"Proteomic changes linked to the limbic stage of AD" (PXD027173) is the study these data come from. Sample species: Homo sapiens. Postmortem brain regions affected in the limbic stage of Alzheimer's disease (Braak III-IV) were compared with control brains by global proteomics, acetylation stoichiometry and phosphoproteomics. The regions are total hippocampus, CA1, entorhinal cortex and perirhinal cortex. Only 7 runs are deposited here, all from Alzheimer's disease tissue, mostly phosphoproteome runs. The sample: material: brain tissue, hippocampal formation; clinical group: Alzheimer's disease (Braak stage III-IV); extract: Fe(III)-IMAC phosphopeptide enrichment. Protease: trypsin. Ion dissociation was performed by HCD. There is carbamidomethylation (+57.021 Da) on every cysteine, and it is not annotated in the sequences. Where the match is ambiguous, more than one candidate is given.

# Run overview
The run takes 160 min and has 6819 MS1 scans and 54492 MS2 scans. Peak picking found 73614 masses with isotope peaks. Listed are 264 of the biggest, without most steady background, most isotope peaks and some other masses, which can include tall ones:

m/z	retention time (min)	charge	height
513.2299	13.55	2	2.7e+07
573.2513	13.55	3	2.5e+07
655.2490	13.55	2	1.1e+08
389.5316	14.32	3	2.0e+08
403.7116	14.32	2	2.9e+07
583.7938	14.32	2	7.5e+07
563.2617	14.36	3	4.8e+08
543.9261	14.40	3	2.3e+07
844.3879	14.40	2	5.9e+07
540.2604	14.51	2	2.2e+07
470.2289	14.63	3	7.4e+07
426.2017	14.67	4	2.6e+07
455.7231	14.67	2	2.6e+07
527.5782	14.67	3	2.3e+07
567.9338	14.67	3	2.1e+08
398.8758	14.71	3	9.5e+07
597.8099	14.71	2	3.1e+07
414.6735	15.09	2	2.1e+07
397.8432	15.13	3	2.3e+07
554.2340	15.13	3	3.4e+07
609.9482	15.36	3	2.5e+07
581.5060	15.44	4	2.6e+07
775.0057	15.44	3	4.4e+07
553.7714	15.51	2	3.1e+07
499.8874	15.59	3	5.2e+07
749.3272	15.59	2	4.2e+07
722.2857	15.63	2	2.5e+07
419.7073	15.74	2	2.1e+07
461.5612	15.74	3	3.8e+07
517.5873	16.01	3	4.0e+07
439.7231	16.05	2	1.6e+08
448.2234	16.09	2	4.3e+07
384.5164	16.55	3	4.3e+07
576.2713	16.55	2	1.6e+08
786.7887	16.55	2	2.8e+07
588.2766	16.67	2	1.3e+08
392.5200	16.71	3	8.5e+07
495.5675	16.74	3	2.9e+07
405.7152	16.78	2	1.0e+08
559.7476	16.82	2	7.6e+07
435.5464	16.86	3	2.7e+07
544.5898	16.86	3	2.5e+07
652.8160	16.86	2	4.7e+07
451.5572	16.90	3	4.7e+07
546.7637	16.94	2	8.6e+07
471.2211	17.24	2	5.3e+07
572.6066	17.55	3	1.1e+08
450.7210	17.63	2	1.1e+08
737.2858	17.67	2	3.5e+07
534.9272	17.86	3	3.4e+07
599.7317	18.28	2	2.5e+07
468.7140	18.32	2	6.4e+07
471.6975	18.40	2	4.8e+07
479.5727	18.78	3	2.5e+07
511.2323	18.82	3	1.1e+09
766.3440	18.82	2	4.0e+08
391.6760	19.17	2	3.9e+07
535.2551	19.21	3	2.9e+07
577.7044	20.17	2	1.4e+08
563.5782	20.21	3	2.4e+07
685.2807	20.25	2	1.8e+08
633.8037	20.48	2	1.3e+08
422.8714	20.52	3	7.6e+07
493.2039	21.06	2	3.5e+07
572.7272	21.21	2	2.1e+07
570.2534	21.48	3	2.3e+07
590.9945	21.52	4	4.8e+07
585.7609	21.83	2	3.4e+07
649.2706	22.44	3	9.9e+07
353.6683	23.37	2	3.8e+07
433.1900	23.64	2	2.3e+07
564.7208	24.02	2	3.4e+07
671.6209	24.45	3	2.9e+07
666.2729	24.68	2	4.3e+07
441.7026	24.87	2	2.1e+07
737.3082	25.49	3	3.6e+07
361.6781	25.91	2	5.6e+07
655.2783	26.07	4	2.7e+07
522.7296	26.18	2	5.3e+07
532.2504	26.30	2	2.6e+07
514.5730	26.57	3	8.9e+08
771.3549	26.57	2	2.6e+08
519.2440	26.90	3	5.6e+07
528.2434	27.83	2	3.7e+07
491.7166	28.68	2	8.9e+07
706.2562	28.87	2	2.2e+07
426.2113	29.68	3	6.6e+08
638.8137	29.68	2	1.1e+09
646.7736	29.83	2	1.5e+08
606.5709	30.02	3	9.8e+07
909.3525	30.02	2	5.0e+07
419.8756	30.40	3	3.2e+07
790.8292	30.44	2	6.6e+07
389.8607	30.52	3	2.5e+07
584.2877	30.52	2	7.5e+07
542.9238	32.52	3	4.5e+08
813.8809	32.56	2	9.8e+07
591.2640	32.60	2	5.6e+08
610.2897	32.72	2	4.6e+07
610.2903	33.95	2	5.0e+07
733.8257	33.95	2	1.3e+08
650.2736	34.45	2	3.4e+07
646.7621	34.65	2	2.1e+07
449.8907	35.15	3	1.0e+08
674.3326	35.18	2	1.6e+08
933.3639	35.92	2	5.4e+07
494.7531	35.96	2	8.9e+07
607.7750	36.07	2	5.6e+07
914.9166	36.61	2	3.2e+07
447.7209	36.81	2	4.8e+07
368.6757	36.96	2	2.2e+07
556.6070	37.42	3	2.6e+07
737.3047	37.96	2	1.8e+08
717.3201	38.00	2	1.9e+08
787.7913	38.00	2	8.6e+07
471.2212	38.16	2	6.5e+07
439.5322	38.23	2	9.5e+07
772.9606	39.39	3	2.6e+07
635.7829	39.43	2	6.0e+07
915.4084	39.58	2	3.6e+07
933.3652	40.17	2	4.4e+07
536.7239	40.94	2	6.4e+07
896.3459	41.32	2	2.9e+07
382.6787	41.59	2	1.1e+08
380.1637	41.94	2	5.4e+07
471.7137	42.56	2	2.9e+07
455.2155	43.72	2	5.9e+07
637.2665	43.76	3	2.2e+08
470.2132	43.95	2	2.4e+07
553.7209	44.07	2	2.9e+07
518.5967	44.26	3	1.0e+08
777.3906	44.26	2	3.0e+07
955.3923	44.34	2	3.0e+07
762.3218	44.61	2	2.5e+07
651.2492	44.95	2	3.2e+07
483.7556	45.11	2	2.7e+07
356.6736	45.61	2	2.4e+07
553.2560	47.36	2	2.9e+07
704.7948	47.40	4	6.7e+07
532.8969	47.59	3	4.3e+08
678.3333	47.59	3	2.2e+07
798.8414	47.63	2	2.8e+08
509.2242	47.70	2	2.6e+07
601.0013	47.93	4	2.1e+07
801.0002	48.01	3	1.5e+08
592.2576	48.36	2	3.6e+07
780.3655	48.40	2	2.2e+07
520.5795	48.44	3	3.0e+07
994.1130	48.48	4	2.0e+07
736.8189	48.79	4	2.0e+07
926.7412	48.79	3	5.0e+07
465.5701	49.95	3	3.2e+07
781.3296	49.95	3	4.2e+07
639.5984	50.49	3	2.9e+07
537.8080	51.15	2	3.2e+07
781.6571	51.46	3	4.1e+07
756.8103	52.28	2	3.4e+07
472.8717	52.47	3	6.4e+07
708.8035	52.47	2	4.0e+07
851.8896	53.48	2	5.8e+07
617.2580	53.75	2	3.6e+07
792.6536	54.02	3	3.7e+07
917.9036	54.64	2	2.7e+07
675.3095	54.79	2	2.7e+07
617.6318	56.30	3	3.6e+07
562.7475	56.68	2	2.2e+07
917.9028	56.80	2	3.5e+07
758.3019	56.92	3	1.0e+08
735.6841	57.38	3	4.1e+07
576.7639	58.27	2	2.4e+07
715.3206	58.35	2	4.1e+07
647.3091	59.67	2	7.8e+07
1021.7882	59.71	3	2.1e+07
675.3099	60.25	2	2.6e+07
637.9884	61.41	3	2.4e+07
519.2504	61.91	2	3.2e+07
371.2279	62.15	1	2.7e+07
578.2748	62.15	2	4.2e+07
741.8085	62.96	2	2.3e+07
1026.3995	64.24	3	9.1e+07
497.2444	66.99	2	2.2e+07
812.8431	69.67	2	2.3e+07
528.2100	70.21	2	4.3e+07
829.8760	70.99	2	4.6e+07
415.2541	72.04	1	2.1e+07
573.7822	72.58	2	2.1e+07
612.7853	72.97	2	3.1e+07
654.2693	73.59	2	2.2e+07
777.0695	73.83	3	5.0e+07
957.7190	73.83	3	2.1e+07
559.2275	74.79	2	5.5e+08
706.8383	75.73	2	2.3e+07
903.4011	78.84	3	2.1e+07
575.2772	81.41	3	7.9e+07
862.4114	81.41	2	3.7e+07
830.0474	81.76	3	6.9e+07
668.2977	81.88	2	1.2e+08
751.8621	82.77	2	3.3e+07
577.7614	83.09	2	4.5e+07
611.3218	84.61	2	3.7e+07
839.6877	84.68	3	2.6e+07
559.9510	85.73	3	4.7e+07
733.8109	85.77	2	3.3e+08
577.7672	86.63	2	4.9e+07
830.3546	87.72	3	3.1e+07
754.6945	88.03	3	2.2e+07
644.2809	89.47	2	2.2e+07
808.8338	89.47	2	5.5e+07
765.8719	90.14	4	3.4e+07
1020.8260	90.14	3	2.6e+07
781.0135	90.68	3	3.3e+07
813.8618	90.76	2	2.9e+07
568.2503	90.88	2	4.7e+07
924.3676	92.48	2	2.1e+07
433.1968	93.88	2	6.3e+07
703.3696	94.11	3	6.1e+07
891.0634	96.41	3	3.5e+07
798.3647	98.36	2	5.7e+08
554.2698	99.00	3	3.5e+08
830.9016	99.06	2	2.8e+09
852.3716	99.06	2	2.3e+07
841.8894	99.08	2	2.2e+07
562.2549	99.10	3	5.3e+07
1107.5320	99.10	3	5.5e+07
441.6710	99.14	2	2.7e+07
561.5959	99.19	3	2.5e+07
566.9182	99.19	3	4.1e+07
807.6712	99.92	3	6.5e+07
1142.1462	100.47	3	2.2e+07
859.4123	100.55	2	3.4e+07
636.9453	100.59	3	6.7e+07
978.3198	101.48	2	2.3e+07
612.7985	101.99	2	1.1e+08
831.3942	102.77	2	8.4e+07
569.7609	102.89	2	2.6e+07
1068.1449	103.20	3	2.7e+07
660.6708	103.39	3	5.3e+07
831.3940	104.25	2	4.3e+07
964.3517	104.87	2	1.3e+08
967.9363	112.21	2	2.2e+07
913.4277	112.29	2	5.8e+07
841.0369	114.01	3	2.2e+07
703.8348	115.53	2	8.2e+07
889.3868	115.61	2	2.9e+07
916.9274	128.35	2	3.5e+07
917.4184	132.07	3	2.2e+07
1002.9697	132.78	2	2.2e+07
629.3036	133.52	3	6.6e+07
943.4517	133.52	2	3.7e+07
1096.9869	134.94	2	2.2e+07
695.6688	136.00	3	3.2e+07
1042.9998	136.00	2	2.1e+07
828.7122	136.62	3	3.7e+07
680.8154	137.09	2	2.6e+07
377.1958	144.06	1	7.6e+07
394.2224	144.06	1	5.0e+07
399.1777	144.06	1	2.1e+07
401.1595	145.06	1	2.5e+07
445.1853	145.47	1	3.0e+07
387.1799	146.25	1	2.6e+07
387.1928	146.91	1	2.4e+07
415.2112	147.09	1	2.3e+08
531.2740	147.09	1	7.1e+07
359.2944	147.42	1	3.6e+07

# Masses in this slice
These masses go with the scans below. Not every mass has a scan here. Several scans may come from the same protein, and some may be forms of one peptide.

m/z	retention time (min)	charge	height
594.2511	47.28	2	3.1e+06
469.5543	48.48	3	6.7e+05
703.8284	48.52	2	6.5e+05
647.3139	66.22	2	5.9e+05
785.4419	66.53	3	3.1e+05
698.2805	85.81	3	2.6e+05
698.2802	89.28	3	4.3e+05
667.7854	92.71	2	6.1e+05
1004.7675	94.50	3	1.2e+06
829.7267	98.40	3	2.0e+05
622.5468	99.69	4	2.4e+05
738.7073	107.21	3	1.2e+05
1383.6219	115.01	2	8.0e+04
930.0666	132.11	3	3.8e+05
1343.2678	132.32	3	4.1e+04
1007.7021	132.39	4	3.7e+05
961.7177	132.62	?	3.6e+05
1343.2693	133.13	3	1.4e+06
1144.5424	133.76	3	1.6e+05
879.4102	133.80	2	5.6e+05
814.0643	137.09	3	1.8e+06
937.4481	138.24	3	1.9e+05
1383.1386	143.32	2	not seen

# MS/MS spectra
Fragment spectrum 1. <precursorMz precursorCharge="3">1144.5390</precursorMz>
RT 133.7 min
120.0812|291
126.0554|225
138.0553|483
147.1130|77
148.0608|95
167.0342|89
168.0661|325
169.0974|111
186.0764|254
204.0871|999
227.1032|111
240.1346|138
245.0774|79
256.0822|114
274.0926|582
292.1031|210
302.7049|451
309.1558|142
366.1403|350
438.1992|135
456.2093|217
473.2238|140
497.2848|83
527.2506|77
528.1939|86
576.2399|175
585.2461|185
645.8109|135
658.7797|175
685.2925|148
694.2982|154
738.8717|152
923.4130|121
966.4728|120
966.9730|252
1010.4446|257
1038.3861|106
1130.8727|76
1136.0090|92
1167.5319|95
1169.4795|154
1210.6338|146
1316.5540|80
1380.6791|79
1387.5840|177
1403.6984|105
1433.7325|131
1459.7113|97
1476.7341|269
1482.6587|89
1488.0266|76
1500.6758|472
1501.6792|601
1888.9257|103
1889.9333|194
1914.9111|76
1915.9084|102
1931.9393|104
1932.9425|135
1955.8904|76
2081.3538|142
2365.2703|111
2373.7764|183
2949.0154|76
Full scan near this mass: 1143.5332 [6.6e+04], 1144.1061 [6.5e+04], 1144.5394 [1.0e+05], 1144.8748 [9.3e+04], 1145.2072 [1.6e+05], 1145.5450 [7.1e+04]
ID: RGSSGSVDET(+79.97)LFALPAASEPVIRSSAEN(+0.98)M(+15.99)DLK
Confidence: probable, 85%
Identified fragments: 147.1130 = y1; 1167.5319 = y10; 1476.7341 = y13; 738.8717 = y13++; 1931.9393 = y18; 966.4728 = y18++; 438.1992 = b9++; 1169.4795 = b11; 585.2461 = b11++; 1316.5540 = b12; 658.7797 = b12++; 1387.5840 = b13; 694.2982 = b13++; 1500.6758 = b14; 1955.8904 = b19; 1459.7113 = y13-NH3; 1914.9111 = y18-NH3; 1038.3861 = b10-H2O; 576.2399 = b11-H2O++; 685.2925 = b13-H2O++; 1482.6587 = b14-H2O; 240.1346 = internal PAA; 456.2093 = internal PAASE; 120.0812 = F immonium; 966.9730 = y18++ iso1; 1501.6792 = b14 iso1; 1915.9084 = y18-NH3 iso1; 1932.9425 = y18 iso1

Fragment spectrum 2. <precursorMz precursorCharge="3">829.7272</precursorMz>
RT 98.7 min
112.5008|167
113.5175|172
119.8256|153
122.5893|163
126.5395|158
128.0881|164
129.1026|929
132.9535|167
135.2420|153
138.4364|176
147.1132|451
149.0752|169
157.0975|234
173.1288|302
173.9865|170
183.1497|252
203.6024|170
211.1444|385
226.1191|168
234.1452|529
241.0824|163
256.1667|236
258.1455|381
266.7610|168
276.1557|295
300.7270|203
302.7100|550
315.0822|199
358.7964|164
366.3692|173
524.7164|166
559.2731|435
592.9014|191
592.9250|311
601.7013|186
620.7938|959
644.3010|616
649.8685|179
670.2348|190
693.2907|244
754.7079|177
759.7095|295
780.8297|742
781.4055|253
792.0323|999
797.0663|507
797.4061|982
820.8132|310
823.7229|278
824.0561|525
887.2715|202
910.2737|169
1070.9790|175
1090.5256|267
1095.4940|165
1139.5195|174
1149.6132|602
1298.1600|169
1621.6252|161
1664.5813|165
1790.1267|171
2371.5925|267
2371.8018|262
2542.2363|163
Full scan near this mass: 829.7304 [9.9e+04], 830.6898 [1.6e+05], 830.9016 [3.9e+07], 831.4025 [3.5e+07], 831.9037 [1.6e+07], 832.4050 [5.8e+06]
ID: LPSDTEKEDRS(+79.97)PSAIFSAELSK
Confidence: favoured, 75%
Alternative assignments: LPS(+79.97)DTEKEDRSPSAIFSAELSK (outside chance, 5%); LPSDT(+79.97)EKEDRSPSAIFSAELSK (outside chance, 5%)
Identified fragments under the best match: 147.1132 = y1; 234.1452 = y2; 781.4055 = y7; 1149.6132 = y11; 1095.4940 = y19++; 792.0323 = y21+++; 211.1444 = b2; 1070.9790 = b19++; 129.1026 = y1-H2O; 620.7938 = b11-H3PO4++; 183.1497 = a2; 797.0663 = p-H3PO4+++; 823.7229 = p-H2O+++; 824.0561 = p-NH3+++; 797.4061 = p-H3PO4+++ iso1

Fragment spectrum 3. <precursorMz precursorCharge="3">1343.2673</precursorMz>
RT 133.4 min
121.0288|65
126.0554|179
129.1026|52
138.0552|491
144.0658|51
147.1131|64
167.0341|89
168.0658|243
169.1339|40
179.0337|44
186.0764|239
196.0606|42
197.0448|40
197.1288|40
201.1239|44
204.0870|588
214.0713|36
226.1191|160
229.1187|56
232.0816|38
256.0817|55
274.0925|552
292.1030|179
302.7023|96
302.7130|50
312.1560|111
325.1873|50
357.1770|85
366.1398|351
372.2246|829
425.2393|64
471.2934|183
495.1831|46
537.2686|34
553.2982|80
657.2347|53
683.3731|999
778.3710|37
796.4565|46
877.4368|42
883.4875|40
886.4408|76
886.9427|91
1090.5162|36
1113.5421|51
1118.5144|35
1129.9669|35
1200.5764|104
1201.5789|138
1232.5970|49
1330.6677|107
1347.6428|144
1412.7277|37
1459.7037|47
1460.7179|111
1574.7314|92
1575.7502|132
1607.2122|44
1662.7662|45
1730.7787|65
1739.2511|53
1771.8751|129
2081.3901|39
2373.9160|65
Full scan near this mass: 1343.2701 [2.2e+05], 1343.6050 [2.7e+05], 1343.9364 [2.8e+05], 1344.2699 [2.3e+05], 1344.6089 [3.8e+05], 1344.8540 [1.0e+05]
ID: VEQPVPDHSELVEDSS(+79.97)PDSEPVDLFSDDSIPDVPQK
Confidence: favoured, 70%
Alternative assignments: VEQPVPDHSELVEDS(+79.97)SPDSEPVDLFSDDSIPDVPQK (outside chance, 15%); VEQPVPDHSELVEDSSPDS(+79.97)EPVDLFSDDSIPDVPQK (outside chance, 10%)
Identified fragments under the best match: 147.1131 = y1; 372.2246 = y3; 471.2934 = y4; 683.3731 = y6; 796.4565 = y7; 883.4875 = y8; 1113.5421 = y10; 1200.5764 = y11; 1347.6428 = y12; 1460.7179 = y13; 1575.7502 = y14; 1771.8751 = y16; 886.4408 = y16++; 229.1187 = b2; 357.1770 = b3; 553.2982 = b5; 1118.5144 = b10; 1330.6677 = b12; 1459.7037 = b13; 1574.7314 = b14; 129.1026 = y1-H2O; 877.4368 = y16-H2O++; 1730.7787 = b16-H3PO4; 201.1239 = a2; 1090.5162 = a10; 169.1339 = internal PV-CO; 197.1288 = internal PV; 226.1191 = internal QP; 312.1560 = internal VPD; 325.1873 = internal QPV; 425.2393 = internal PVDL; 537.2686 = internal PDVPQ; 886.9427 = y16++ iso1; 1201.5789 = y11 iso1

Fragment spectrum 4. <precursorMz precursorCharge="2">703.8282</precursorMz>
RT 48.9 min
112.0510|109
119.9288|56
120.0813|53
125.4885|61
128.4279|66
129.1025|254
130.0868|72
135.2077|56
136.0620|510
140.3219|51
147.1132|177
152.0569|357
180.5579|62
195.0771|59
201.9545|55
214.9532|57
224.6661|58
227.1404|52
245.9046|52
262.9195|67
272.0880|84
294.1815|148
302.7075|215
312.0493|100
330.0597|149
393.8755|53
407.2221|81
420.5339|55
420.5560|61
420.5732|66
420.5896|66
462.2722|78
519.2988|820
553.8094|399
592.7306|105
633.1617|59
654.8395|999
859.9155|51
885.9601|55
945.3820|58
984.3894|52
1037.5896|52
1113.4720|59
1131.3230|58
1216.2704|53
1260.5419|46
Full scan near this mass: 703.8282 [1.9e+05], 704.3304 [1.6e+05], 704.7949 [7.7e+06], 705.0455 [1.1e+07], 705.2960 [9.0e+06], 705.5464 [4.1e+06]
ID: SDS(+79.97)PPRPQPAFK
Confidence: favoured, 65%
Identified fragments: 147.1132 = y1; 294.1815 = y2; 462.2722 = y4; 1037.5896 = y9; 519.2988 = y9++; 945.3820 = b8; 1113.4720 = b10; 1260.5419 = b11; 129.1025 = y1-H2O; 130.0868 = y1-NH3; 553.8094 = y10-H3PO4++; 272.0880 = b3-H3PO4; 654.8395 = p-H3PO4++; 120.0813 = F immonium

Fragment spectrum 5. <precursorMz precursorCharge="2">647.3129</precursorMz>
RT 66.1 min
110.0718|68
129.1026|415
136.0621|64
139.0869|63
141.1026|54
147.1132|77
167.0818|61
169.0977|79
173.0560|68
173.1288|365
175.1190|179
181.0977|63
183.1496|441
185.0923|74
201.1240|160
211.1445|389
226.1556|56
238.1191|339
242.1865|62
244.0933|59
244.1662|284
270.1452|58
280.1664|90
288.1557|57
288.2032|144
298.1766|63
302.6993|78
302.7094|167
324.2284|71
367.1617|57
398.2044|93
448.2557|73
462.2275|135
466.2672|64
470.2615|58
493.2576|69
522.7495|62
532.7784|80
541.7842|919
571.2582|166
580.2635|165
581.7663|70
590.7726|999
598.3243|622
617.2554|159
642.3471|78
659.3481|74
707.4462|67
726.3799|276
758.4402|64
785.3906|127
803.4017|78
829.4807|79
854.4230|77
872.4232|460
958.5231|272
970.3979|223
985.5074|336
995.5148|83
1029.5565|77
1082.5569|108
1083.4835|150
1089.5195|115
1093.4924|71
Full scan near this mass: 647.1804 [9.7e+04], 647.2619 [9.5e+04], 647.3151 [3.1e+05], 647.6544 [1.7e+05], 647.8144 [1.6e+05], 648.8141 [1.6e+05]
ID: IPLSGS(+79.97)NQEIR
Confidence: uncertain, 60%
Alternative assignments: IPLS(+79.97)GSNQEIR (uncertain, 40%)
Identified fragments under the best match: 175.1190 = y1; 288.2032 = y2; 659.3481 = y5; 970.3979 = y8; 1083.4835 = y9; 590.7726 = y10++; 211.1445 = b2; 324.2284 = b3; 785.3906 = y7-H3PO4; 872.4232 = y8-H3PO4; 985.5074 = y9-H3PO4; 493.2576 = y9-H3PO4++; 1082.5569 = y10-H3PO4; 541.7842 = y10-H3PO4++; 581.7663 = y10-H2O++; 183.1496 = a2; 598.3243 = p-H3PO4++; 173.1288 = internal LS-CO; 201.1240 = internal LS; 280.1664 = internal PLS-H2O; 298.1766 = internal PLS

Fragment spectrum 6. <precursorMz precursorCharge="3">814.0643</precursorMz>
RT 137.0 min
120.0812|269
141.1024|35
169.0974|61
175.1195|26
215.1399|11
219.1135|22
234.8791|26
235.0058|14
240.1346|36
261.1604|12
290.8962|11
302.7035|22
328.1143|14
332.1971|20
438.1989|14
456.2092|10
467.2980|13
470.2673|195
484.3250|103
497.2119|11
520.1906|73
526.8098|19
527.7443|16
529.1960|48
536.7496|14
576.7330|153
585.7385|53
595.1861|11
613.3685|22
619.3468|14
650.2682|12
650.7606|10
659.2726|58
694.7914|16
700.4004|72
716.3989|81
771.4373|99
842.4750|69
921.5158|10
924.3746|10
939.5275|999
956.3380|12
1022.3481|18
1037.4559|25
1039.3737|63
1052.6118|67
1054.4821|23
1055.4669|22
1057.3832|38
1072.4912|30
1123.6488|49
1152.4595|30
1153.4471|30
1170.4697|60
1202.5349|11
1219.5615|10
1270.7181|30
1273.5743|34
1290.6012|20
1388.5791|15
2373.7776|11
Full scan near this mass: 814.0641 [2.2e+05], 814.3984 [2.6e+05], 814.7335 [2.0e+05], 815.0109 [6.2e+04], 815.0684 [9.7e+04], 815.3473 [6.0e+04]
ID: RGSSGSVDET(+79.97)LFALPAASEPVIR selected as M+1
Confidence: favoured, 65%
Alternative assignments: RGSSGS(+79.97)VDETLFALPAASEPVIR selected as M+1 (outside chance, 10%); RGS(+79.97)SGSVDETLFALPAASEPVIR selected as M+1 (outside chance, 10%); RGSS(+79.97)GSVDETLFALPAASEPVIR selected as M+1 (outside chance, 10%)
Identified fragments under the best match: 175.1195 = y1; 484.3250 = y4; 613.3685 = y5; 700.4004 = y6; 771.4373 = y7; 842.4750 = y8; 939.5275 = y9; 470.2673 = y9++; 1052.6118 = y10; 526.8098 = y10++; 1123.6488 = y11; 1270.7181 = y12; 438.1989 = b9++; 467.2980 = y4-NH3; 921.5158 = y9-H2O; 1039.3737 = b10-NH3; 520.1906 = b10-NH3++; 1152.4595 = b11-NH3; 576.7330 = b11-NH3++; 650.2682 = b12-NH3++; 141.1024 = internal PA-CO; 169.0974 = internal PA; 219.1135 = internal FA; 240.1346 = internal PAA; 261.1604 = internal LF; 332.1971 = internal LFA; 456.2092 = internal PAASE; 120.0812 = F immonium

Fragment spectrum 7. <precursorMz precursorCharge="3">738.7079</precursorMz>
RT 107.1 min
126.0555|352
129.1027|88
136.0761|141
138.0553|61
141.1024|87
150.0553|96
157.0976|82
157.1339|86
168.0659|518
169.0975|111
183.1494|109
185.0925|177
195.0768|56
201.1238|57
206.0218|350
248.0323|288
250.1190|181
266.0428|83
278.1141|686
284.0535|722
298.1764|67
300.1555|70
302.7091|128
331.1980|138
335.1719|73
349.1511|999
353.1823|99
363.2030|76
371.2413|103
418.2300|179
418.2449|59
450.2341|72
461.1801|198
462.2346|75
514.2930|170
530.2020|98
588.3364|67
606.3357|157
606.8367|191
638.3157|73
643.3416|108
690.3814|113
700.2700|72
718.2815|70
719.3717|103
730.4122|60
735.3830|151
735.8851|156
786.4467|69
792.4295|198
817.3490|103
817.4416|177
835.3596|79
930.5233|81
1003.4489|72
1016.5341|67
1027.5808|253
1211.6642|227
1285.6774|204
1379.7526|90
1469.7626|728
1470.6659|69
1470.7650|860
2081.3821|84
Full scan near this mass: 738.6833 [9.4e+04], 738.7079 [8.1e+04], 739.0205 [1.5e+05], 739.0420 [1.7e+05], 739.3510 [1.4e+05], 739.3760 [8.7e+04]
ID: PS(+79.97)PVSSTVPAPSPLSAAAVSPSK
Confidence: probable, 95%
Alternative assignments: PSPVS(+79.97)STVPAPSPLSAAAVSPSK (outside chance, 5%)
Identified fragments under the best match: 331.1980 = y3; 418.2300 = y4; 588.3364 = y6; 730.4122 = y8; 817.4416 = y9; 930.5233 = y10; 1027.5808 = y11; 514.2930 = y11++; 1211.6642 = y13; 606.3357 = y13++; 1379.7526 = y15; 690.3814 = y15++; 461.1801 = b4; 835.3596 = b8; 1003.4489 = b10; 129.1027 = y1-H2O; 157.0976 = y3-H2O++; 363.2030 = b4-H3PO4; 450.2341 = b5-H3PO4; 530.2020 = b5-H2O; 638.3157 = b7-H3PO4; 718.2815 = b7-H2O; 817.3490 = b8-H2O; 298.1764 = internal TVP; 353.1823 = internal PAPS; 606.8367 = y13++ iso1

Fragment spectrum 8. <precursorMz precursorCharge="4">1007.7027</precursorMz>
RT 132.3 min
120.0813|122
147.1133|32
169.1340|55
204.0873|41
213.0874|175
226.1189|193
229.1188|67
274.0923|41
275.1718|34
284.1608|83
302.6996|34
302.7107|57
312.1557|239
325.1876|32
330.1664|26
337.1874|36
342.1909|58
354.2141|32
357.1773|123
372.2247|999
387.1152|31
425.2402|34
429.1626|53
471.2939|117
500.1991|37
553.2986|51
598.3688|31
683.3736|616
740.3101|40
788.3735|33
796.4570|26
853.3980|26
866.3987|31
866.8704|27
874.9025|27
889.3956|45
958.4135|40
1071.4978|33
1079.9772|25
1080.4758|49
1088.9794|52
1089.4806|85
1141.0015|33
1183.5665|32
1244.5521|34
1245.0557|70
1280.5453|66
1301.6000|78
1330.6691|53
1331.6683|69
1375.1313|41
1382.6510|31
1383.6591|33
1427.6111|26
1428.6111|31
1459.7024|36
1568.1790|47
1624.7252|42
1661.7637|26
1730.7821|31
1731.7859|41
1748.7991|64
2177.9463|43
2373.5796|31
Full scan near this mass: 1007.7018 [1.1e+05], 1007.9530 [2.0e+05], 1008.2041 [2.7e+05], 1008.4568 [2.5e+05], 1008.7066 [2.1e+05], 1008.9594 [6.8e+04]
ID: VEQPVPDHSELVEDSSPDSEPVDLFS(+79.97)DDSIPDVPQK
Confidence: uncertain, 45%
Alternative assignments: VEQPVPDHSELVEDSSPDSEPVDLFSDDS(+79.97)IPDVPQK (uncertain, 40%)
Identified fragments under the best match: 147.1133 = y1; 275.1718 = y2; 372.2247 = y3; 471.2939 = y4; 683.3736 = y6; 342.1909 = y6++; 796.4570 = y7; 1280.5453 = y11; 1427.6111 = y12; 229.1188 = b2; 357.1773 = b3; 553.2986 = b5; 1330.6691 = b12; 1459.7024 = b13; 1661.7637 = b15; 1748.7991 = b16; 874.9025 = b16++; 1088.9794 = b20++; 1244.5521 = b23++; 354.2141 = y3-H2O; 1730.7821 = b16-H2O; 1731.7859 = b16-NH3; 1079.9772 = b20-H2O++; 1080.4758 = b20-NH3++; 213.0874 = internal PD; 226.1189 = internal QP; 312.1557 = internal VPD; 325.1876 = internal QPV; 330.1664 = internal SEL; 425.2402 = internal PVDL; 429.1626 = internal PDSE; 120.0813 = F immonium; 1089.4806 = b20++ iso1; 1245.0557 = b23++ iso1; 1331.6683 = b12 iso1; 1428.6111 = y12 iso1

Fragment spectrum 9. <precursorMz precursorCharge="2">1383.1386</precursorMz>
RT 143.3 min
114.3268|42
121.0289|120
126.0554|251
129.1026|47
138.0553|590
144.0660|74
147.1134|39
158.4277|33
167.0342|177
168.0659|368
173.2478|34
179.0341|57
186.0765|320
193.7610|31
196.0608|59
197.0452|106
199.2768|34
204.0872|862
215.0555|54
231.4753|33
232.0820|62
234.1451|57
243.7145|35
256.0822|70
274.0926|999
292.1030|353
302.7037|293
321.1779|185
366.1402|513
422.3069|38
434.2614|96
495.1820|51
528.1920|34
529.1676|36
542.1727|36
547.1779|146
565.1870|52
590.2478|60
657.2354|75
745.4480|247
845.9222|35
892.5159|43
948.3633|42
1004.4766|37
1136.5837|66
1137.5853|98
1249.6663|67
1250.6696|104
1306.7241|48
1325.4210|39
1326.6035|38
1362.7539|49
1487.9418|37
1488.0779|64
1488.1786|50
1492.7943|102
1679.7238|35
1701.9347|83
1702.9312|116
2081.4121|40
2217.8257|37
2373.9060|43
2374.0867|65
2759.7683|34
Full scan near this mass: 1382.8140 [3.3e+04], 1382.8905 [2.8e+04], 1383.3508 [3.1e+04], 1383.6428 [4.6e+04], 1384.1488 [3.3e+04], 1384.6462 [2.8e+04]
ID: ETETFSDSS(+79.97)PIEIIDEFPTLISSK
Confidence: uncertain, 60%
Alternative assignments: ETETFSDS(+79.97)SPIEIIDEFPTLISSK (outside chance, 20%); ETET(+79.97)FSDSSPIEIIDEFPTLISSK (outside chance, 5%); ETETFS(+79.97)DSSPIEIIDEFPTLISSK (outside chance, 5%)
Identified fragments under the best match: 147.1134 = y1; 234.1451 = y2; 321.1779 = y3; 434.2614 = y4; 745.4480 = y7; 892.5159 = y8; 1136.5837 = y10; 1249.6663 = y11; 1362.7539 = y12; 1701.9347 = y15; 129.1026 = y1-H2O; 590.2478 = b5-H2O; 1702.9312 = y15 iso1

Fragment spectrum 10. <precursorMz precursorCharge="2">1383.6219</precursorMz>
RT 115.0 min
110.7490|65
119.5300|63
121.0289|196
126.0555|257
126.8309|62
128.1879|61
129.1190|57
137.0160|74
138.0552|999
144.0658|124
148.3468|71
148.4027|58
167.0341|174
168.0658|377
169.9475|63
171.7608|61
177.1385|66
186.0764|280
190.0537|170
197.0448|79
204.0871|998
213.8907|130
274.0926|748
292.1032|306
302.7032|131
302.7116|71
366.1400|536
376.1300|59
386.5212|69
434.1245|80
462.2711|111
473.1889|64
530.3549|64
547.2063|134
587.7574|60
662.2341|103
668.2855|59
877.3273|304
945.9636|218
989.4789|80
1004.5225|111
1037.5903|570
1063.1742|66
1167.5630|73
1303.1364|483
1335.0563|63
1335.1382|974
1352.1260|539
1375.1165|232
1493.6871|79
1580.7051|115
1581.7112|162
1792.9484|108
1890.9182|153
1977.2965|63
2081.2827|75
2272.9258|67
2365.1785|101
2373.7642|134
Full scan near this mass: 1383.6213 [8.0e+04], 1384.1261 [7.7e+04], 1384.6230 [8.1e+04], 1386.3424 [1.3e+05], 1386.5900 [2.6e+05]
ID: (+42.01)-M(+15.99)EDLDQSPLVSSSDS(+79.97)PPRPQPAFK
Confidence: favoured, 80%
Alternative assignments: (+42.01)-M(+15.99)EDLDQSPLVSSS(+79.97)DSPPRPQPAFK (outside chance, 5%)
Identified fragments under the best match: 462.2711 = y4; 1037.5903 = y9; 1493.6871 = y13; 1580.7051 = y14; 190.0537 = b1; 434.1245 = b3; 547.2063 = b4; 662.2341 = b5; 877.3273 = b7; 1375.1165 = p-NH3++; 1581.7112 = y14 iso1

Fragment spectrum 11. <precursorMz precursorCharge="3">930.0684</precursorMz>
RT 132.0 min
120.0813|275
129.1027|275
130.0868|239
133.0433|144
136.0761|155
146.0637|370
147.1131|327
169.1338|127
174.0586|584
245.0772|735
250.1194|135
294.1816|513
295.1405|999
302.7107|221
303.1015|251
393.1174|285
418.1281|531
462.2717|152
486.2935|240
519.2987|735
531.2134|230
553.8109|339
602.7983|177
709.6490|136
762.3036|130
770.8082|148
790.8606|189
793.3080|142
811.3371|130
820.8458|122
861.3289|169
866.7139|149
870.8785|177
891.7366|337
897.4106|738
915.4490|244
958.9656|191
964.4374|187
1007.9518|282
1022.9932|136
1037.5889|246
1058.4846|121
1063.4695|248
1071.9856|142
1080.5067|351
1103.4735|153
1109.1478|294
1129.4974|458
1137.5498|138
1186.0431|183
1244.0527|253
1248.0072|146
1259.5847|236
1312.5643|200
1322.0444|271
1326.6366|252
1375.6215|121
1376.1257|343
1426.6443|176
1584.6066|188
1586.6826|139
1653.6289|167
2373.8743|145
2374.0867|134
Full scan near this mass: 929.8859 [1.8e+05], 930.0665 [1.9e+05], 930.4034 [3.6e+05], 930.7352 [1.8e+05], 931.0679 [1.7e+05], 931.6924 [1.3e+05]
ID: MEDLDQS(+79.97)PLVSSSDS(+79.97)PPRPQPAFK
Confidence: favoured, 80%
Identified fragments: 147.1131 = y1; 294.1816 = y2; 462.2717 = y4; 1037.5889 = y9; 519.2987 = y9++; 602.7983 = y10++; 790.8606 = y14++; 1584.6066 = b14; 1248.0072 = b22++; 129.1027 = y1-H2O; 130.0868 = y1-NH3; 553.8109 = y10-H3PO4++; 1653.6289 = b15-H3PO4; 897.4106 = p-H3PO4+++; 393.1174 = internal QS(+79.97)P; 120.0813 = F immonium

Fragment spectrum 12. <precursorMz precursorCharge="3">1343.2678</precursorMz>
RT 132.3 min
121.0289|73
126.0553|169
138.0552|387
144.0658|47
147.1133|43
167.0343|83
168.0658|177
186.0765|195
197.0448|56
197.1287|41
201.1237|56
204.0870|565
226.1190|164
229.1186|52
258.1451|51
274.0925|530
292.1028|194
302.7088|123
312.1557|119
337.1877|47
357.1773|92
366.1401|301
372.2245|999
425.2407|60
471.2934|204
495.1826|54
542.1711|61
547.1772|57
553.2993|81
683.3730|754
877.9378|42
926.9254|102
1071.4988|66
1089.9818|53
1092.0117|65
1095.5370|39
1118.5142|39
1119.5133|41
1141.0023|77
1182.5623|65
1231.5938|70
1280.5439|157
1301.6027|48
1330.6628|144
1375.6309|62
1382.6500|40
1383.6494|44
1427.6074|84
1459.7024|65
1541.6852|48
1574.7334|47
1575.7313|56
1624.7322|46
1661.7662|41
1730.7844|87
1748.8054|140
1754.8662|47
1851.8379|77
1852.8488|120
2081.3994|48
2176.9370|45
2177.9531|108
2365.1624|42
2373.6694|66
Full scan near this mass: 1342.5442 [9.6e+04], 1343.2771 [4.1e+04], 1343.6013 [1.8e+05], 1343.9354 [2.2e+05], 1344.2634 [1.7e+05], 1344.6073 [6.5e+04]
ID: VEQPVPDHSELVEDSSPDSEPVDLFSDDS(+79.97)IPDVPQK
Confidence: favoured, 70%
Alternative assignments: VEQPVPDHSELVEDSSPDSEPVDLFS(+79.97)DDSIPDVPQK (outside chance, 25%)
Identified fragments under the best match: 147.1133 = y1; 372.2245 = y3; 471.2934 = y4; 683.3730 = y6; 1280.5439 = y11; 1427.6074 = y12; 1851.8379 = y16; 229.1186 = b2; 357.1773 = b3; 553.2993 = b5; 1118.5142 = b10; 1231.5938 = b11; 1330.6628 = b12; 1459.7024 = b13; 1574.7334 = b14; 1661.7662 = b15; 1748.8054 = b16; 2176.9370 = b20; 258.1451 = y2-NH3; 1095.5370 = y10-H3PO4; 1182.5623 = y11-H3PO4; 1730.7844 = b16-H2O; 201.1237 = a2; 197.1287 = internal PV; 226.1190 = internal QP; 312.1557 = internal VPD; 425.2407 = internal PVDL; 1119.5133 = b10 iso1; 1575.7313 = b14 iso1; 1852.8488 = y16 iso1; 2177.9531 = b20 iso1

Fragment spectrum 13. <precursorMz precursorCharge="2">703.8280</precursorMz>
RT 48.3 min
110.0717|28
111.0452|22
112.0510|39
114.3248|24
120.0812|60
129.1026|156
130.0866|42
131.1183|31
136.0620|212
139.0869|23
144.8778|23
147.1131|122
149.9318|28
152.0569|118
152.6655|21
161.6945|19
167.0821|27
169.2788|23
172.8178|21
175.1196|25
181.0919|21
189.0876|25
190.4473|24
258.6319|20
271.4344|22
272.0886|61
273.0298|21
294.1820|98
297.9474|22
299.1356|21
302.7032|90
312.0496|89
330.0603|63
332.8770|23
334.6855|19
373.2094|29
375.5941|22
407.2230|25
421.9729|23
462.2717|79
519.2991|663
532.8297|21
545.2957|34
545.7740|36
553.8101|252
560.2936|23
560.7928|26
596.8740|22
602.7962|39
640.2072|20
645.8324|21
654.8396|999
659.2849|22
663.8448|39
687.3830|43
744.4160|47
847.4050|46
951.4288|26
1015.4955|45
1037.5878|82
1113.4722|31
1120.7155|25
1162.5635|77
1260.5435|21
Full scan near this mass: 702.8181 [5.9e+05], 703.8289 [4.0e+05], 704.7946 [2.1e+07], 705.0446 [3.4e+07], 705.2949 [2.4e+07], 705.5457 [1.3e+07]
ID: SDS(+79.97)PPRPQPAFK
Confidence: favoured, 80%
Identified fragments: 147.1131 = y1; 294.1820 = y2; 462.2717 = y4; 687.3830 = y6; 1037.5878 = y9; 519.2991 = y9++; 602.7962 = y10++; 1113.4722 = b10; 1260.5435 = b11; 129.1026 = y1-H2O; 130.0866 = y1-NH3; 553.8101 = y10-H3PO4++; 272.0886 = b3-H3PO4; 847.4050 = b8-H3PO4; 1015.4955 = b10-H3PO4; 1162.5635 = b11-H3PO4; 654.8396 = p-H3PO4++; 120.0812 = F immonium

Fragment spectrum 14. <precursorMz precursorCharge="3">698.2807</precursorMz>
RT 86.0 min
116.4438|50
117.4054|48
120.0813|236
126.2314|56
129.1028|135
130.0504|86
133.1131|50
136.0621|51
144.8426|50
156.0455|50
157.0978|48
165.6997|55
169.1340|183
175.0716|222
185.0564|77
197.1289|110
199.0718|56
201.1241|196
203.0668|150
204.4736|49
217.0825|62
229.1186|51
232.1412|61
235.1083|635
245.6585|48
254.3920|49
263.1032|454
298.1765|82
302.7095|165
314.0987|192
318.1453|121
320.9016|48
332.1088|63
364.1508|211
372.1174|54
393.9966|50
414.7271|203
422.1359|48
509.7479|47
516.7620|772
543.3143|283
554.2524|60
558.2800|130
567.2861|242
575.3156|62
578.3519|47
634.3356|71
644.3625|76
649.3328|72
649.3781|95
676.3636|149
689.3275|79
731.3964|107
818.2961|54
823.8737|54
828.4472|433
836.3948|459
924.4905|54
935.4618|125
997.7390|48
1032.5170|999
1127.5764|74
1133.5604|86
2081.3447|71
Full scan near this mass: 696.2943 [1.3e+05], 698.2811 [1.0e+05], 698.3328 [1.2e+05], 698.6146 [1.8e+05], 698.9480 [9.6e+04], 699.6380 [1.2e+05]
ID: DSESSNDDTS(+79.97)FPSTPEGIK
Confidence: outside chance, 30%
Alternative assignments: DSESSNDDT(+79.97)SFPSTPEGIK (outside chance, 25%); DSESS(+79.97)NDDTSFPSTPEGIK (outside chance, 20%); DSES(+79.97)SNDDTSFPSTPEGIK (outside chance, 15%)
Identified fragments under the best match: 543.3143 = y5; 644.3625 = y6; 731.3964 = y7; 828.4472 = y8; 414.7271 = y8++; 203.0668 = b2; 332.1088 = b3; 129.1028 = y1-H2O; 185.0564 = b2-H2O; 314.0987 = b3-H2O; 175.0716 = a2; 120.0813 = F immonium
Apparently also in the isolation window: DFTPVCTTELGR (2+, m/z 698.33): 232.1412 = y2; 263.1032 = b2; 364.1508 = b3; 575.3156 = y5; 676.3636 = y6; 836.3948 = y7; 935.4618 = y8; 1032.5170 = y9; 1133.5604 = y10

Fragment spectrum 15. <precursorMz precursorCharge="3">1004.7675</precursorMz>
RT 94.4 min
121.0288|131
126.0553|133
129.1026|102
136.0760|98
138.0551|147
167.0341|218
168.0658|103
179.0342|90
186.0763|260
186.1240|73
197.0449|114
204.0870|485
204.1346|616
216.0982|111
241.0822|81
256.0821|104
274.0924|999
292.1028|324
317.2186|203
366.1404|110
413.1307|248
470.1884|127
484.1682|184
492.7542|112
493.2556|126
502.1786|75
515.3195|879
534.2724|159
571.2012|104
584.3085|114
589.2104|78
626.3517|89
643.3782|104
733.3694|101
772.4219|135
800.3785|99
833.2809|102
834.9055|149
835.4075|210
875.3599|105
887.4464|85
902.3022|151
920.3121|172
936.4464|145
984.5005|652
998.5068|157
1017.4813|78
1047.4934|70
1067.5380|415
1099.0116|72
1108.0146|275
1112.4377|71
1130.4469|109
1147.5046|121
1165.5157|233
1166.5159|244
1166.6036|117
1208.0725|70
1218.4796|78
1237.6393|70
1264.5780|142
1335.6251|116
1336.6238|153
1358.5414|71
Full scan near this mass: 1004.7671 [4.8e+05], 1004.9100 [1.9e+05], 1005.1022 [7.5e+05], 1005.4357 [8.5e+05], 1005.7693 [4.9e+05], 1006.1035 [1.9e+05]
ID: EEGDASEDSPLSSASSQAVT(+79.97)PDEQPTLGK
Confidence: secure, 99%
Identified fragments: 204.1346 = y2; 317.2186 = y3; 515.3195 = y5; 643.3782 = y6; 772.4219 = y7; 887.4464 = y8; 984.5005 = y9; 492.7542 = y9++; 1165.5157 = y10; 1264.5780 = y11; 1335.6251 = y12; 502.1786 = b5; 589.2104 = b6; 833.2809 = b8; 920.3121 = b9; 1130.4469 = b11; 129.1026 = y1-H2O; 186.1240 = y2-H2O; 626.3517 = y6-NH3; 1067.5380 = y10-H3PO4; 1147.5046 = y10-H2O; 534.2724 = y10-H3PO4++; 1166.6036 = y11-H3PO4; 1237.6393 = y12-H3PO4; 241.0822 = b2-H2O; 413.1307 = b4-H2O; 484.1682 = b5-H2O; 571.2012 = b6-H2O; 902.3022 = b9-H2O; 1112.4377 = b11-H2O; 216.0982 = internal SQ; 470.1884 = internal PDEQ; 493.2556 = y9++ iso1; 1166.5159 = y10 iso1; 1336.6238 = y12 iso1

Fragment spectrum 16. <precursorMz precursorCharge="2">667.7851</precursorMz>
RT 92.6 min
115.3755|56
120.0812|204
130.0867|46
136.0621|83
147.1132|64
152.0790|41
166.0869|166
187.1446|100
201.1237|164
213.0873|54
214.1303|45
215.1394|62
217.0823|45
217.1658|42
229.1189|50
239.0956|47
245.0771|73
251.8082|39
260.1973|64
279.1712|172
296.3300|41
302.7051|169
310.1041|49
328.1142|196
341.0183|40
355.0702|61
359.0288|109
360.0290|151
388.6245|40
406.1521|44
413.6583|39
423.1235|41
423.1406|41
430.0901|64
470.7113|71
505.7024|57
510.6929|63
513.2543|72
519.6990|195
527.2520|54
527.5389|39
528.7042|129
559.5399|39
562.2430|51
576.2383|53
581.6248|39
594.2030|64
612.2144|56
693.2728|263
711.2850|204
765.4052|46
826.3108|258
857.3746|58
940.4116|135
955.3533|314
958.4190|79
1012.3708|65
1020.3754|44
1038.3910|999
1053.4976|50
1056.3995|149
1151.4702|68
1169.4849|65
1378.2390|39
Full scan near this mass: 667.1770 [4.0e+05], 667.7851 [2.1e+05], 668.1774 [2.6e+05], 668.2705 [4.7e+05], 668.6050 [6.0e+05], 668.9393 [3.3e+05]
ID: RGSS(+79.97)GSVDETLF
Confidence: uncertain, 50%
Alternative assignments: RGS(+79.97)SGSVDETLF (uncertain, 45%)
Identified fragments under the best match: 166.0869 = y1; 279.1712 = y2; 214.1303 = b2; 612.2144 = b6; 711.2850 = b7; 826.3108 = b8; 413.6583 = b8++; 955.3533 = b9; 1056.3995 = b10; 528.7042 = b10++; 1169.4849 = b11; 594.2030 = b6-H2O; 693.2728 = b7-H2O; 857.3746 = b9-H3PO4; 958.4190 = b10-H3PO4; 1038.3910 = b10-H2O; 519.6990 = b10-H2O++; 1151.4702 = b11-H2O; 576.2383 = b11-H2O++; 187.1446 = internal TL-CO; 215.1394 = internal TL; 217.0823 = internal DE-CO; 245.0771 = internal DE; 120.0812 = F immonium

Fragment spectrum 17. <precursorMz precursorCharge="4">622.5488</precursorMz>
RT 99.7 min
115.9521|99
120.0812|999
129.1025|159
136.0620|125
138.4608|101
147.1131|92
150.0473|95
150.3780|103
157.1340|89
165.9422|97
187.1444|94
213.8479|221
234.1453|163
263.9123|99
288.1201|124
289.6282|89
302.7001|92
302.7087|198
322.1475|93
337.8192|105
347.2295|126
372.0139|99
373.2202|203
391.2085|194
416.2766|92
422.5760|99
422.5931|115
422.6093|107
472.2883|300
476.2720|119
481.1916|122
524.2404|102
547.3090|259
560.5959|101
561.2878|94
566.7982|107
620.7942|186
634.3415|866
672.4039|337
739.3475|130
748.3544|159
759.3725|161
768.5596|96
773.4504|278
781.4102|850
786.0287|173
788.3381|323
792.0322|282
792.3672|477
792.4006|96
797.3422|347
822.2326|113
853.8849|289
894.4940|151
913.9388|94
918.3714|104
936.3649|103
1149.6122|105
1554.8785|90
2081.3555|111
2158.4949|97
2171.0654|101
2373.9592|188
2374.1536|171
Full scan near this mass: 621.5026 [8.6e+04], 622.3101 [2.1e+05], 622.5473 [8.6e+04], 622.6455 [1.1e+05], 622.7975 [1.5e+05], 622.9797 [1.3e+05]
ID: LPSDTEKEDRS(+79.97)PSAIFSAELSK
Confidence: uncertain, 55%
Alternative assignments: LPS(+79.97)DTEKEDRSPSAIFSAELSK (outside chance, 25%); LPSDT(+79.97)EKEDRSPSAIFSAELSK (outside chance, 10%)
Identified fragments under the best match: 147.1131 = y1; 234.1453 = y2; 347.2295 = y3; 476.2720 = y4; 547.3090 = y5; 634.3415 = y6; 781.4102 = y7; 391.2085 = y7++; 894.4940 = y8; 1149.6122 = y11; 792.0322 = y21+++; 797.3422 = b14++; 853.8849 = b15++; 129.1025 = y1-H2O; 566.7982 = y11-NH3++; 913.9388 = y16-H2O++; 620.7942 = b11-H3PO4++; 748.3544 = b14-H3PO4++; 788.3381 = b14-H2O++; 288.1201 = internal SAE; 120.0812 = F immonium; 792.3672 = y21+++ iso1

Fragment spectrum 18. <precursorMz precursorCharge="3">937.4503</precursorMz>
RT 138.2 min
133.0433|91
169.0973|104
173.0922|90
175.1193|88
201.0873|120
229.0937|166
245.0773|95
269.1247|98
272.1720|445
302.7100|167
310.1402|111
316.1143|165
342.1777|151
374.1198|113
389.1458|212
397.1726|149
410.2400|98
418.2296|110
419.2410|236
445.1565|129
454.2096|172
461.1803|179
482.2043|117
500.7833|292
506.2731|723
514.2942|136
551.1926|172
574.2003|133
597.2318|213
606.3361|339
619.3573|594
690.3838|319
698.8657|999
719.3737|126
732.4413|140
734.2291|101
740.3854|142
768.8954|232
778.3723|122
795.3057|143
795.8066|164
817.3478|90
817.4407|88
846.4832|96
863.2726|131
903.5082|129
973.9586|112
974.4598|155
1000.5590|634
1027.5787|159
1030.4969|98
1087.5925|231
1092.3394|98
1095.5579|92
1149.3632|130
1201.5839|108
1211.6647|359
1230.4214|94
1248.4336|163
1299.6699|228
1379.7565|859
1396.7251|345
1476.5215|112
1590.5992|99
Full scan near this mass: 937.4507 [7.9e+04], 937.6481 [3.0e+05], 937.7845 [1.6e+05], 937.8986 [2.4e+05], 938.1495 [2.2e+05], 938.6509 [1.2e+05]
Compared with scan 7, this peptide measures about 596.23 Da heavier. Recurring here: scan 7's y4, y9, y11, y11++, y13, y13++, y15 and y15++.
ID: (-17.03)-QPSWDPS(+79.97)PVSSTVPAPSPLSAAAVSPSK
Confidence: favoured, 70%
Alternative assignments: (-17.03)-QPSWDPSPVS(+79.97)STVPAPSPLSAAAVSPSK (outside chance, 10%); (-17.03)-QPSWDPSPVSS(+79.97)TVPAPSPLSAAAVSPSK (outside chance, 10%)
Identified fragments under the best match: 418.2296 = y4; 817.4407 = y9; 1027.5787 = y11; 514.2942 = y11++; 1211.6647 = y13; 606.3361 = y13++; 1379.7565 = y15; 690.3838 = y15++; 482.2043 = b4; 597.2318 = b5; 454.2096 = a4; 389.1458 = internal SWD; 461.1803 = internal PS(+79.97)PV

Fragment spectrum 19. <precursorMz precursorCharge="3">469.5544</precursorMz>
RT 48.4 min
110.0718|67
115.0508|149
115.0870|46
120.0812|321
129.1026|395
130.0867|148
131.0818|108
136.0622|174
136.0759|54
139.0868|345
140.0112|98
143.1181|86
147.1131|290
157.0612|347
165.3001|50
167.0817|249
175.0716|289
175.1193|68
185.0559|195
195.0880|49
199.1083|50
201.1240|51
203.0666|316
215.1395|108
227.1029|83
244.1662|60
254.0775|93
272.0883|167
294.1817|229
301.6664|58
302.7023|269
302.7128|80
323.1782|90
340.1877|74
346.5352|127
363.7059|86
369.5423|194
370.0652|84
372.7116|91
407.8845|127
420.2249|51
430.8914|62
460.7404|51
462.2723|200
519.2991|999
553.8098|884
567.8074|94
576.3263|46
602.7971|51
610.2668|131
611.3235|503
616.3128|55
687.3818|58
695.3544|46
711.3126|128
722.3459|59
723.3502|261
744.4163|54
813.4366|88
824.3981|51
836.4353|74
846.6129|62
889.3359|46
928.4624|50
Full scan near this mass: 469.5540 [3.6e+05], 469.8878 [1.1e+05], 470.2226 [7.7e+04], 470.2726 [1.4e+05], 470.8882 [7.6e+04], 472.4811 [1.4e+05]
ID: SDS(+79.97)PPRPQPAFK
Confidence: secure, 99%
Identified fragments: 147.1131 = y1; 294.1817 = y2; 462.2723 = y4; 687.3818 = y6; 519.2991 = y9++; 346.5352 = y9+++; 602.7971 = y10++; 203.0666 = b2; 370.0652 = b3; 129.1026 = y1-H2O; 130.0867 = y1-NH3; 553.8098 = y10-H3PO4++; 611.3235 = y11-H3PO4++; 185.0559 = b2-H2O; 272.0883 = b3-H3PO4; 175.0716 = a2; 576.3263 = internal PPRPQ; 120.0812 = F immonium

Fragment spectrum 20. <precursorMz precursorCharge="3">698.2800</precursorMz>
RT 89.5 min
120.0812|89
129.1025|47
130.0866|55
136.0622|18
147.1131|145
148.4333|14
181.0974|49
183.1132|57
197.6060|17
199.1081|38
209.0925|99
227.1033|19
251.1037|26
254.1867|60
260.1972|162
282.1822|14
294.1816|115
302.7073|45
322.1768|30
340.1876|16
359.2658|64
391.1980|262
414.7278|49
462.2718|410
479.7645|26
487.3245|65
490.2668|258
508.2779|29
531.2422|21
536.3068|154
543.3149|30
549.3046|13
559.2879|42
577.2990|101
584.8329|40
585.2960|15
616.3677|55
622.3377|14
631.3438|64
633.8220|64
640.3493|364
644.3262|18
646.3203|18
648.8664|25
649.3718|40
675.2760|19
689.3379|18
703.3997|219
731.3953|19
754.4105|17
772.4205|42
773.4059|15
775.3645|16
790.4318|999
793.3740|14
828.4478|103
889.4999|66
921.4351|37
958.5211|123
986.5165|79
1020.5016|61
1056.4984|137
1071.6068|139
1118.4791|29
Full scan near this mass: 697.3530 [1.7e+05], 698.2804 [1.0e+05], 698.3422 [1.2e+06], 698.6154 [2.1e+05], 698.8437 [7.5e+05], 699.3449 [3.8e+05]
ID: DSESSNDDTS(+79.97)FPSTPEGIK
Confidence: uncertain, 40%
Alternative assignments: DSES(+79.97)SNDDTSFPSTPEGIK (outside chance, 15%); DSESSNDDT(+79.97)SFPSTPEGIK (outside chance, 10%); DSESS(+79.97)NDDTSFPSTPEGIK (outside chance, 10%)
Identified fragments under the best match: 147.1131 = y1; 260.1972 = y2; 543.3149 = y5; 731.3953 = y7; 828.4478 = y8; 414.7278 = y8++; 129.1025 = y1-H2O; 130.0866 = y1-NH3; 120.0812 = F immonium

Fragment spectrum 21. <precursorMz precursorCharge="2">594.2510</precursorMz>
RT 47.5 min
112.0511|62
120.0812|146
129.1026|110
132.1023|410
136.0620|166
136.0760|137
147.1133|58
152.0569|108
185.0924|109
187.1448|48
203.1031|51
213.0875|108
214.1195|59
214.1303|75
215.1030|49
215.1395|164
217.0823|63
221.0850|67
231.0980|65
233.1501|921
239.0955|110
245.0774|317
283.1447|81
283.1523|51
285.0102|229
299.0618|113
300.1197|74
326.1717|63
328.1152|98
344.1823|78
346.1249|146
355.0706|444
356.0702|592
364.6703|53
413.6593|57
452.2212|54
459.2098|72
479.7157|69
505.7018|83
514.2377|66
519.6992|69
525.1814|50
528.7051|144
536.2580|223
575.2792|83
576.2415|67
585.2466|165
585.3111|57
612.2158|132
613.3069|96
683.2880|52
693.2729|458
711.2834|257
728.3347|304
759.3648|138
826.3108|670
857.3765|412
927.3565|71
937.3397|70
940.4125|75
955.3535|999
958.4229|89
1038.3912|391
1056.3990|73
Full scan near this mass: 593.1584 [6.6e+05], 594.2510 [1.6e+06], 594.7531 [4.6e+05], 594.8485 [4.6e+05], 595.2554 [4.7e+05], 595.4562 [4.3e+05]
ID: RGS(+79.97)SGSVDETL
Confidence: favoured, 70%
Alternative assignments: RGSS(+79.97)GSVDETL (outside chance, 25%)
Identified fragments under the best match: 132.1023 = y1; 233.1501 = y2; 214.1303 = b2; 525.1814 = b5; 612.2158 = b6; 711.2834 = b7; 826.3108 = b8; 413.6593 = b8++; 955.3535 = b9; 1056.3990 = b10; 528.7051 = b10++; 215.1395 = y2-H2O; 344.1823 = y3-H2O; 459.2098 = y4-H2O; 283.1523 = b3-H3PO4; 514.2377 = b6-H3PO4; 613.3069 = b7-H3PO4; 693.2729 = b7-H2O; 728.3347 = b8-H3PO4; 364.6703 = b8-H3PO4++; 857.3765 = b9-H3PO4; 937.3397 = b9-H2O; 958.4229 = b10-H3PO4; 1038.3912 = b10-H2O; 479.7157 = b10-H3PO4++; 519.6992 = b10-H2O++; 683.2880 = a7; 927.3565 = a9; 585.2466 = p-H2O++; 203.1031 = internal ET-CO; 213.0875 = internal ET-H2O; 215.1030 = internal VD; 217.0823 = internal DE-CO; 231.0980 = internal ET; 245.0774 = internal DE; 328.1152 = internal DET-H2O; 346.1249 = internal DET

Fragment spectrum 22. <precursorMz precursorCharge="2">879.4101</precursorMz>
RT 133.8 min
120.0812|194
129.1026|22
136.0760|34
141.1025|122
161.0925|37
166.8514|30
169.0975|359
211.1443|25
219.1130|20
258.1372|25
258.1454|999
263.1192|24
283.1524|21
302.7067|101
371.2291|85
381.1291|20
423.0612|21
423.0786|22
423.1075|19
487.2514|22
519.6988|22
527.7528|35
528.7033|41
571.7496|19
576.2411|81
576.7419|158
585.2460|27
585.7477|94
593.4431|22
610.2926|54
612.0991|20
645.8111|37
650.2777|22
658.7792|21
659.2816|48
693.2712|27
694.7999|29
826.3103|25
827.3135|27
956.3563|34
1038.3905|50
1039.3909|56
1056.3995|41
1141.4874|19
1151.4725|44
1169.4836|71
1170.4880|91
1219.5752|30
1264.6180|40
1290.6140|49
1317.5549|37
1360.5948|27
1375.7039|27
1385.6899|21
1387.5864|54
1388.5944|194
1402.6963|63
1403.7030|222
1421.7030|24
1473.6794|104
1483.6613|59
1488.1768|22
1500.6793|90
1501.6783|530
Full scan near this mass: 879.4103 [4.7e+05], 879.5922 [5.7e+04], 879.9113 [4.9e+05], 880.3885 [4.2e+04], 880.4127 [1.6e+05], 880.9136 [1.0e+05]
Against scan 1, this peptide measures about 1673.79 Da lighter. The peaks in common include that scan's b11, b11++, b12++, b13 and b14. Moved by the same mass: that scan's y18 to 258.1454 (y3 here).
ID: RGS(+79.97)SGSVDETLFALPAA
Confidence: favoured, 80%
Alternative assignments: RGSSGS(+79.97)VDETLFALPAA (outside chance, 10%); RGSS(+79.97)GSVDETLFALPAA (outside chance, 10%)
Identified fragments under the best match: 161.0925 = y2; 258.1454 = y3; 371.2291 = y4; 381.1291 = b3; 826.3103 = b8; 1056.3995 = b10; 528.7033 = b10++; 1169.4836 = b11; 585.2460 = b11++; 658.7792 = b12++; 1387.5864 = b13; 1500.6793 = b14; 283.1524 = b3-H3PO4; 693.2712 = b7-H2O; 1038.3905 = b10-H2O; 519.6988 = b10-H2O++; 1151.4725 = b11-H2O; 576.2411 = b11-H2O++; 1402.6963 = b14-H3PO4; 1141.4874 = a11; 141.1025 = internal PA-CO; 169.0975 = internal PA; 211.1443 = internal LP; 219.1130 = internal FA; 120.0812 = F immonium; 1039.3909 = b10-H2O iso1; 1170.4880 = b11 iso1

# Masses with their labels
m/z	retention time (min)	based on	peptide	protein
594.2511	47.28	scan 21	RGS(+79.97)SGSVDETL (site uncertain)	RTN4
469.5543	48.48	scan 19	SDS(+79.97)PPRPQPAFK	RTN4
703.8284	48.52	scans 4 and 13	SDS(+79.97)PPRPQPAFK (uncertain)	RTN4, if the peptide is right
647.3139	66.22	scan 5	IPLSGS(+79.97)NQEIR (site uncertain)	ERMN
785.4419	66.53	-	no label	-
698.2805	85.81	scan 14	DSESSNDDTS(+79.97)FPSTPEGIK (site uncertain)	RTN4
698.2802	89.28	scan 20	DSESSNDDTS(+79.97)FPSTPEGIK (only a guess)	RTN4, if the peptide is right
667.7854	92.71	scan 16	RGSS(+79.97)GSVDETLF (site uncertain)	RTN4
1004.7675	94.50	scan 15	EEGDASEDSPLSSASSQAVT(+79.97)PDEQPTLGK	ERMN
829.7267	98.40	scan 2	LPSDTEKEDRS(+79.97)PSAIFSAELSK (site uncertain)	RTN4
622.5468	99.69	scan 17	LPSDTEKEDRS(+79.97)PSAIFSAELSK (site uncertain)	RTN4
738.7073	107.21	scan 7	PS(+79.97)PVSSTVPAPSPLSAAAVSPSK (site uncertain)	RTN4
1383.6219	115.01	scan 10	(+42.01)-M(+15.99)EDLDQSPLVSSSDS(+79.97)PPRPQPAFK (site uncertain)	RTN4
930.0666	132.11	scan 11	MEDLDQS(+79.97)PLVSSSDS(+79.97)PPRPQPAFK (uncertain)	RTN4, if the peptide is right
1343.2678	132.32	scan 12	VEQPVPDHSELVEDSSPDSEPVDLFSDDS(+79.97)IPDVPQK (site uncertain)	RTN4
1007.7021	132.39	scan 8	VEQPVPDHSELVEDSSPDSEPVDLFS(+79.97)DDSIPDVPQK (site uncertain)	RTN4
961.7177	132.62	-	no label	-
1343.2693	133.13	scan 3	VEQPVPDHSELVEDSS(+79.97)PDSEPVDLFSDDSIPDVPQK (site uncertain)	RTN4
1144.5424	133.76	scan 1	RGSSGSVDET(+79.97)LFALPAASEPVIRSSAEN(+0.98)M(+15.99)DLK	RTN4
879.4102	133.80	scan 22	RGS(+79.97)SGSVDETLFALPAA (site uncertain)	RTN4
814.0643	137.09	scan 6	RGSSGSVDET(+79.97)LFALPAASEPVIR selected as M+1 (site uncertain)	RTN4
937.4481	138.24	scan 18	(-17.03)-QPSWDPS(+79.97)PVSSTVPAPSPLSAAAVSPSK (site uncertain)	RTN4
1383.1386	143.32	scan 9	ETETFSDSS(+79.97)PIEIIDEFPTLISSK (site uncertain)	RTN4

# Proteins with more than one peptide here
- Scans 1, 2, 3, 6, 7, 8, 9, 10, 12, 14, 16, 17, 18, 19, 21 and 22: 13 peptides of Reticulon-4 (RTN4, Q9NQC3). These scans cover residues 1-24, 105-132, 179-210, 437-455, 724-759, 855-878 and 981-1002 of its 1192 residues. Scans 4, 11, 13 and 20 may belong here too.
- Scans 5 and 15: 2 peptides of Ermin (ERMN, Q8TAM6). These scans cover residues 118-128 and 218-246 of its 284 residues.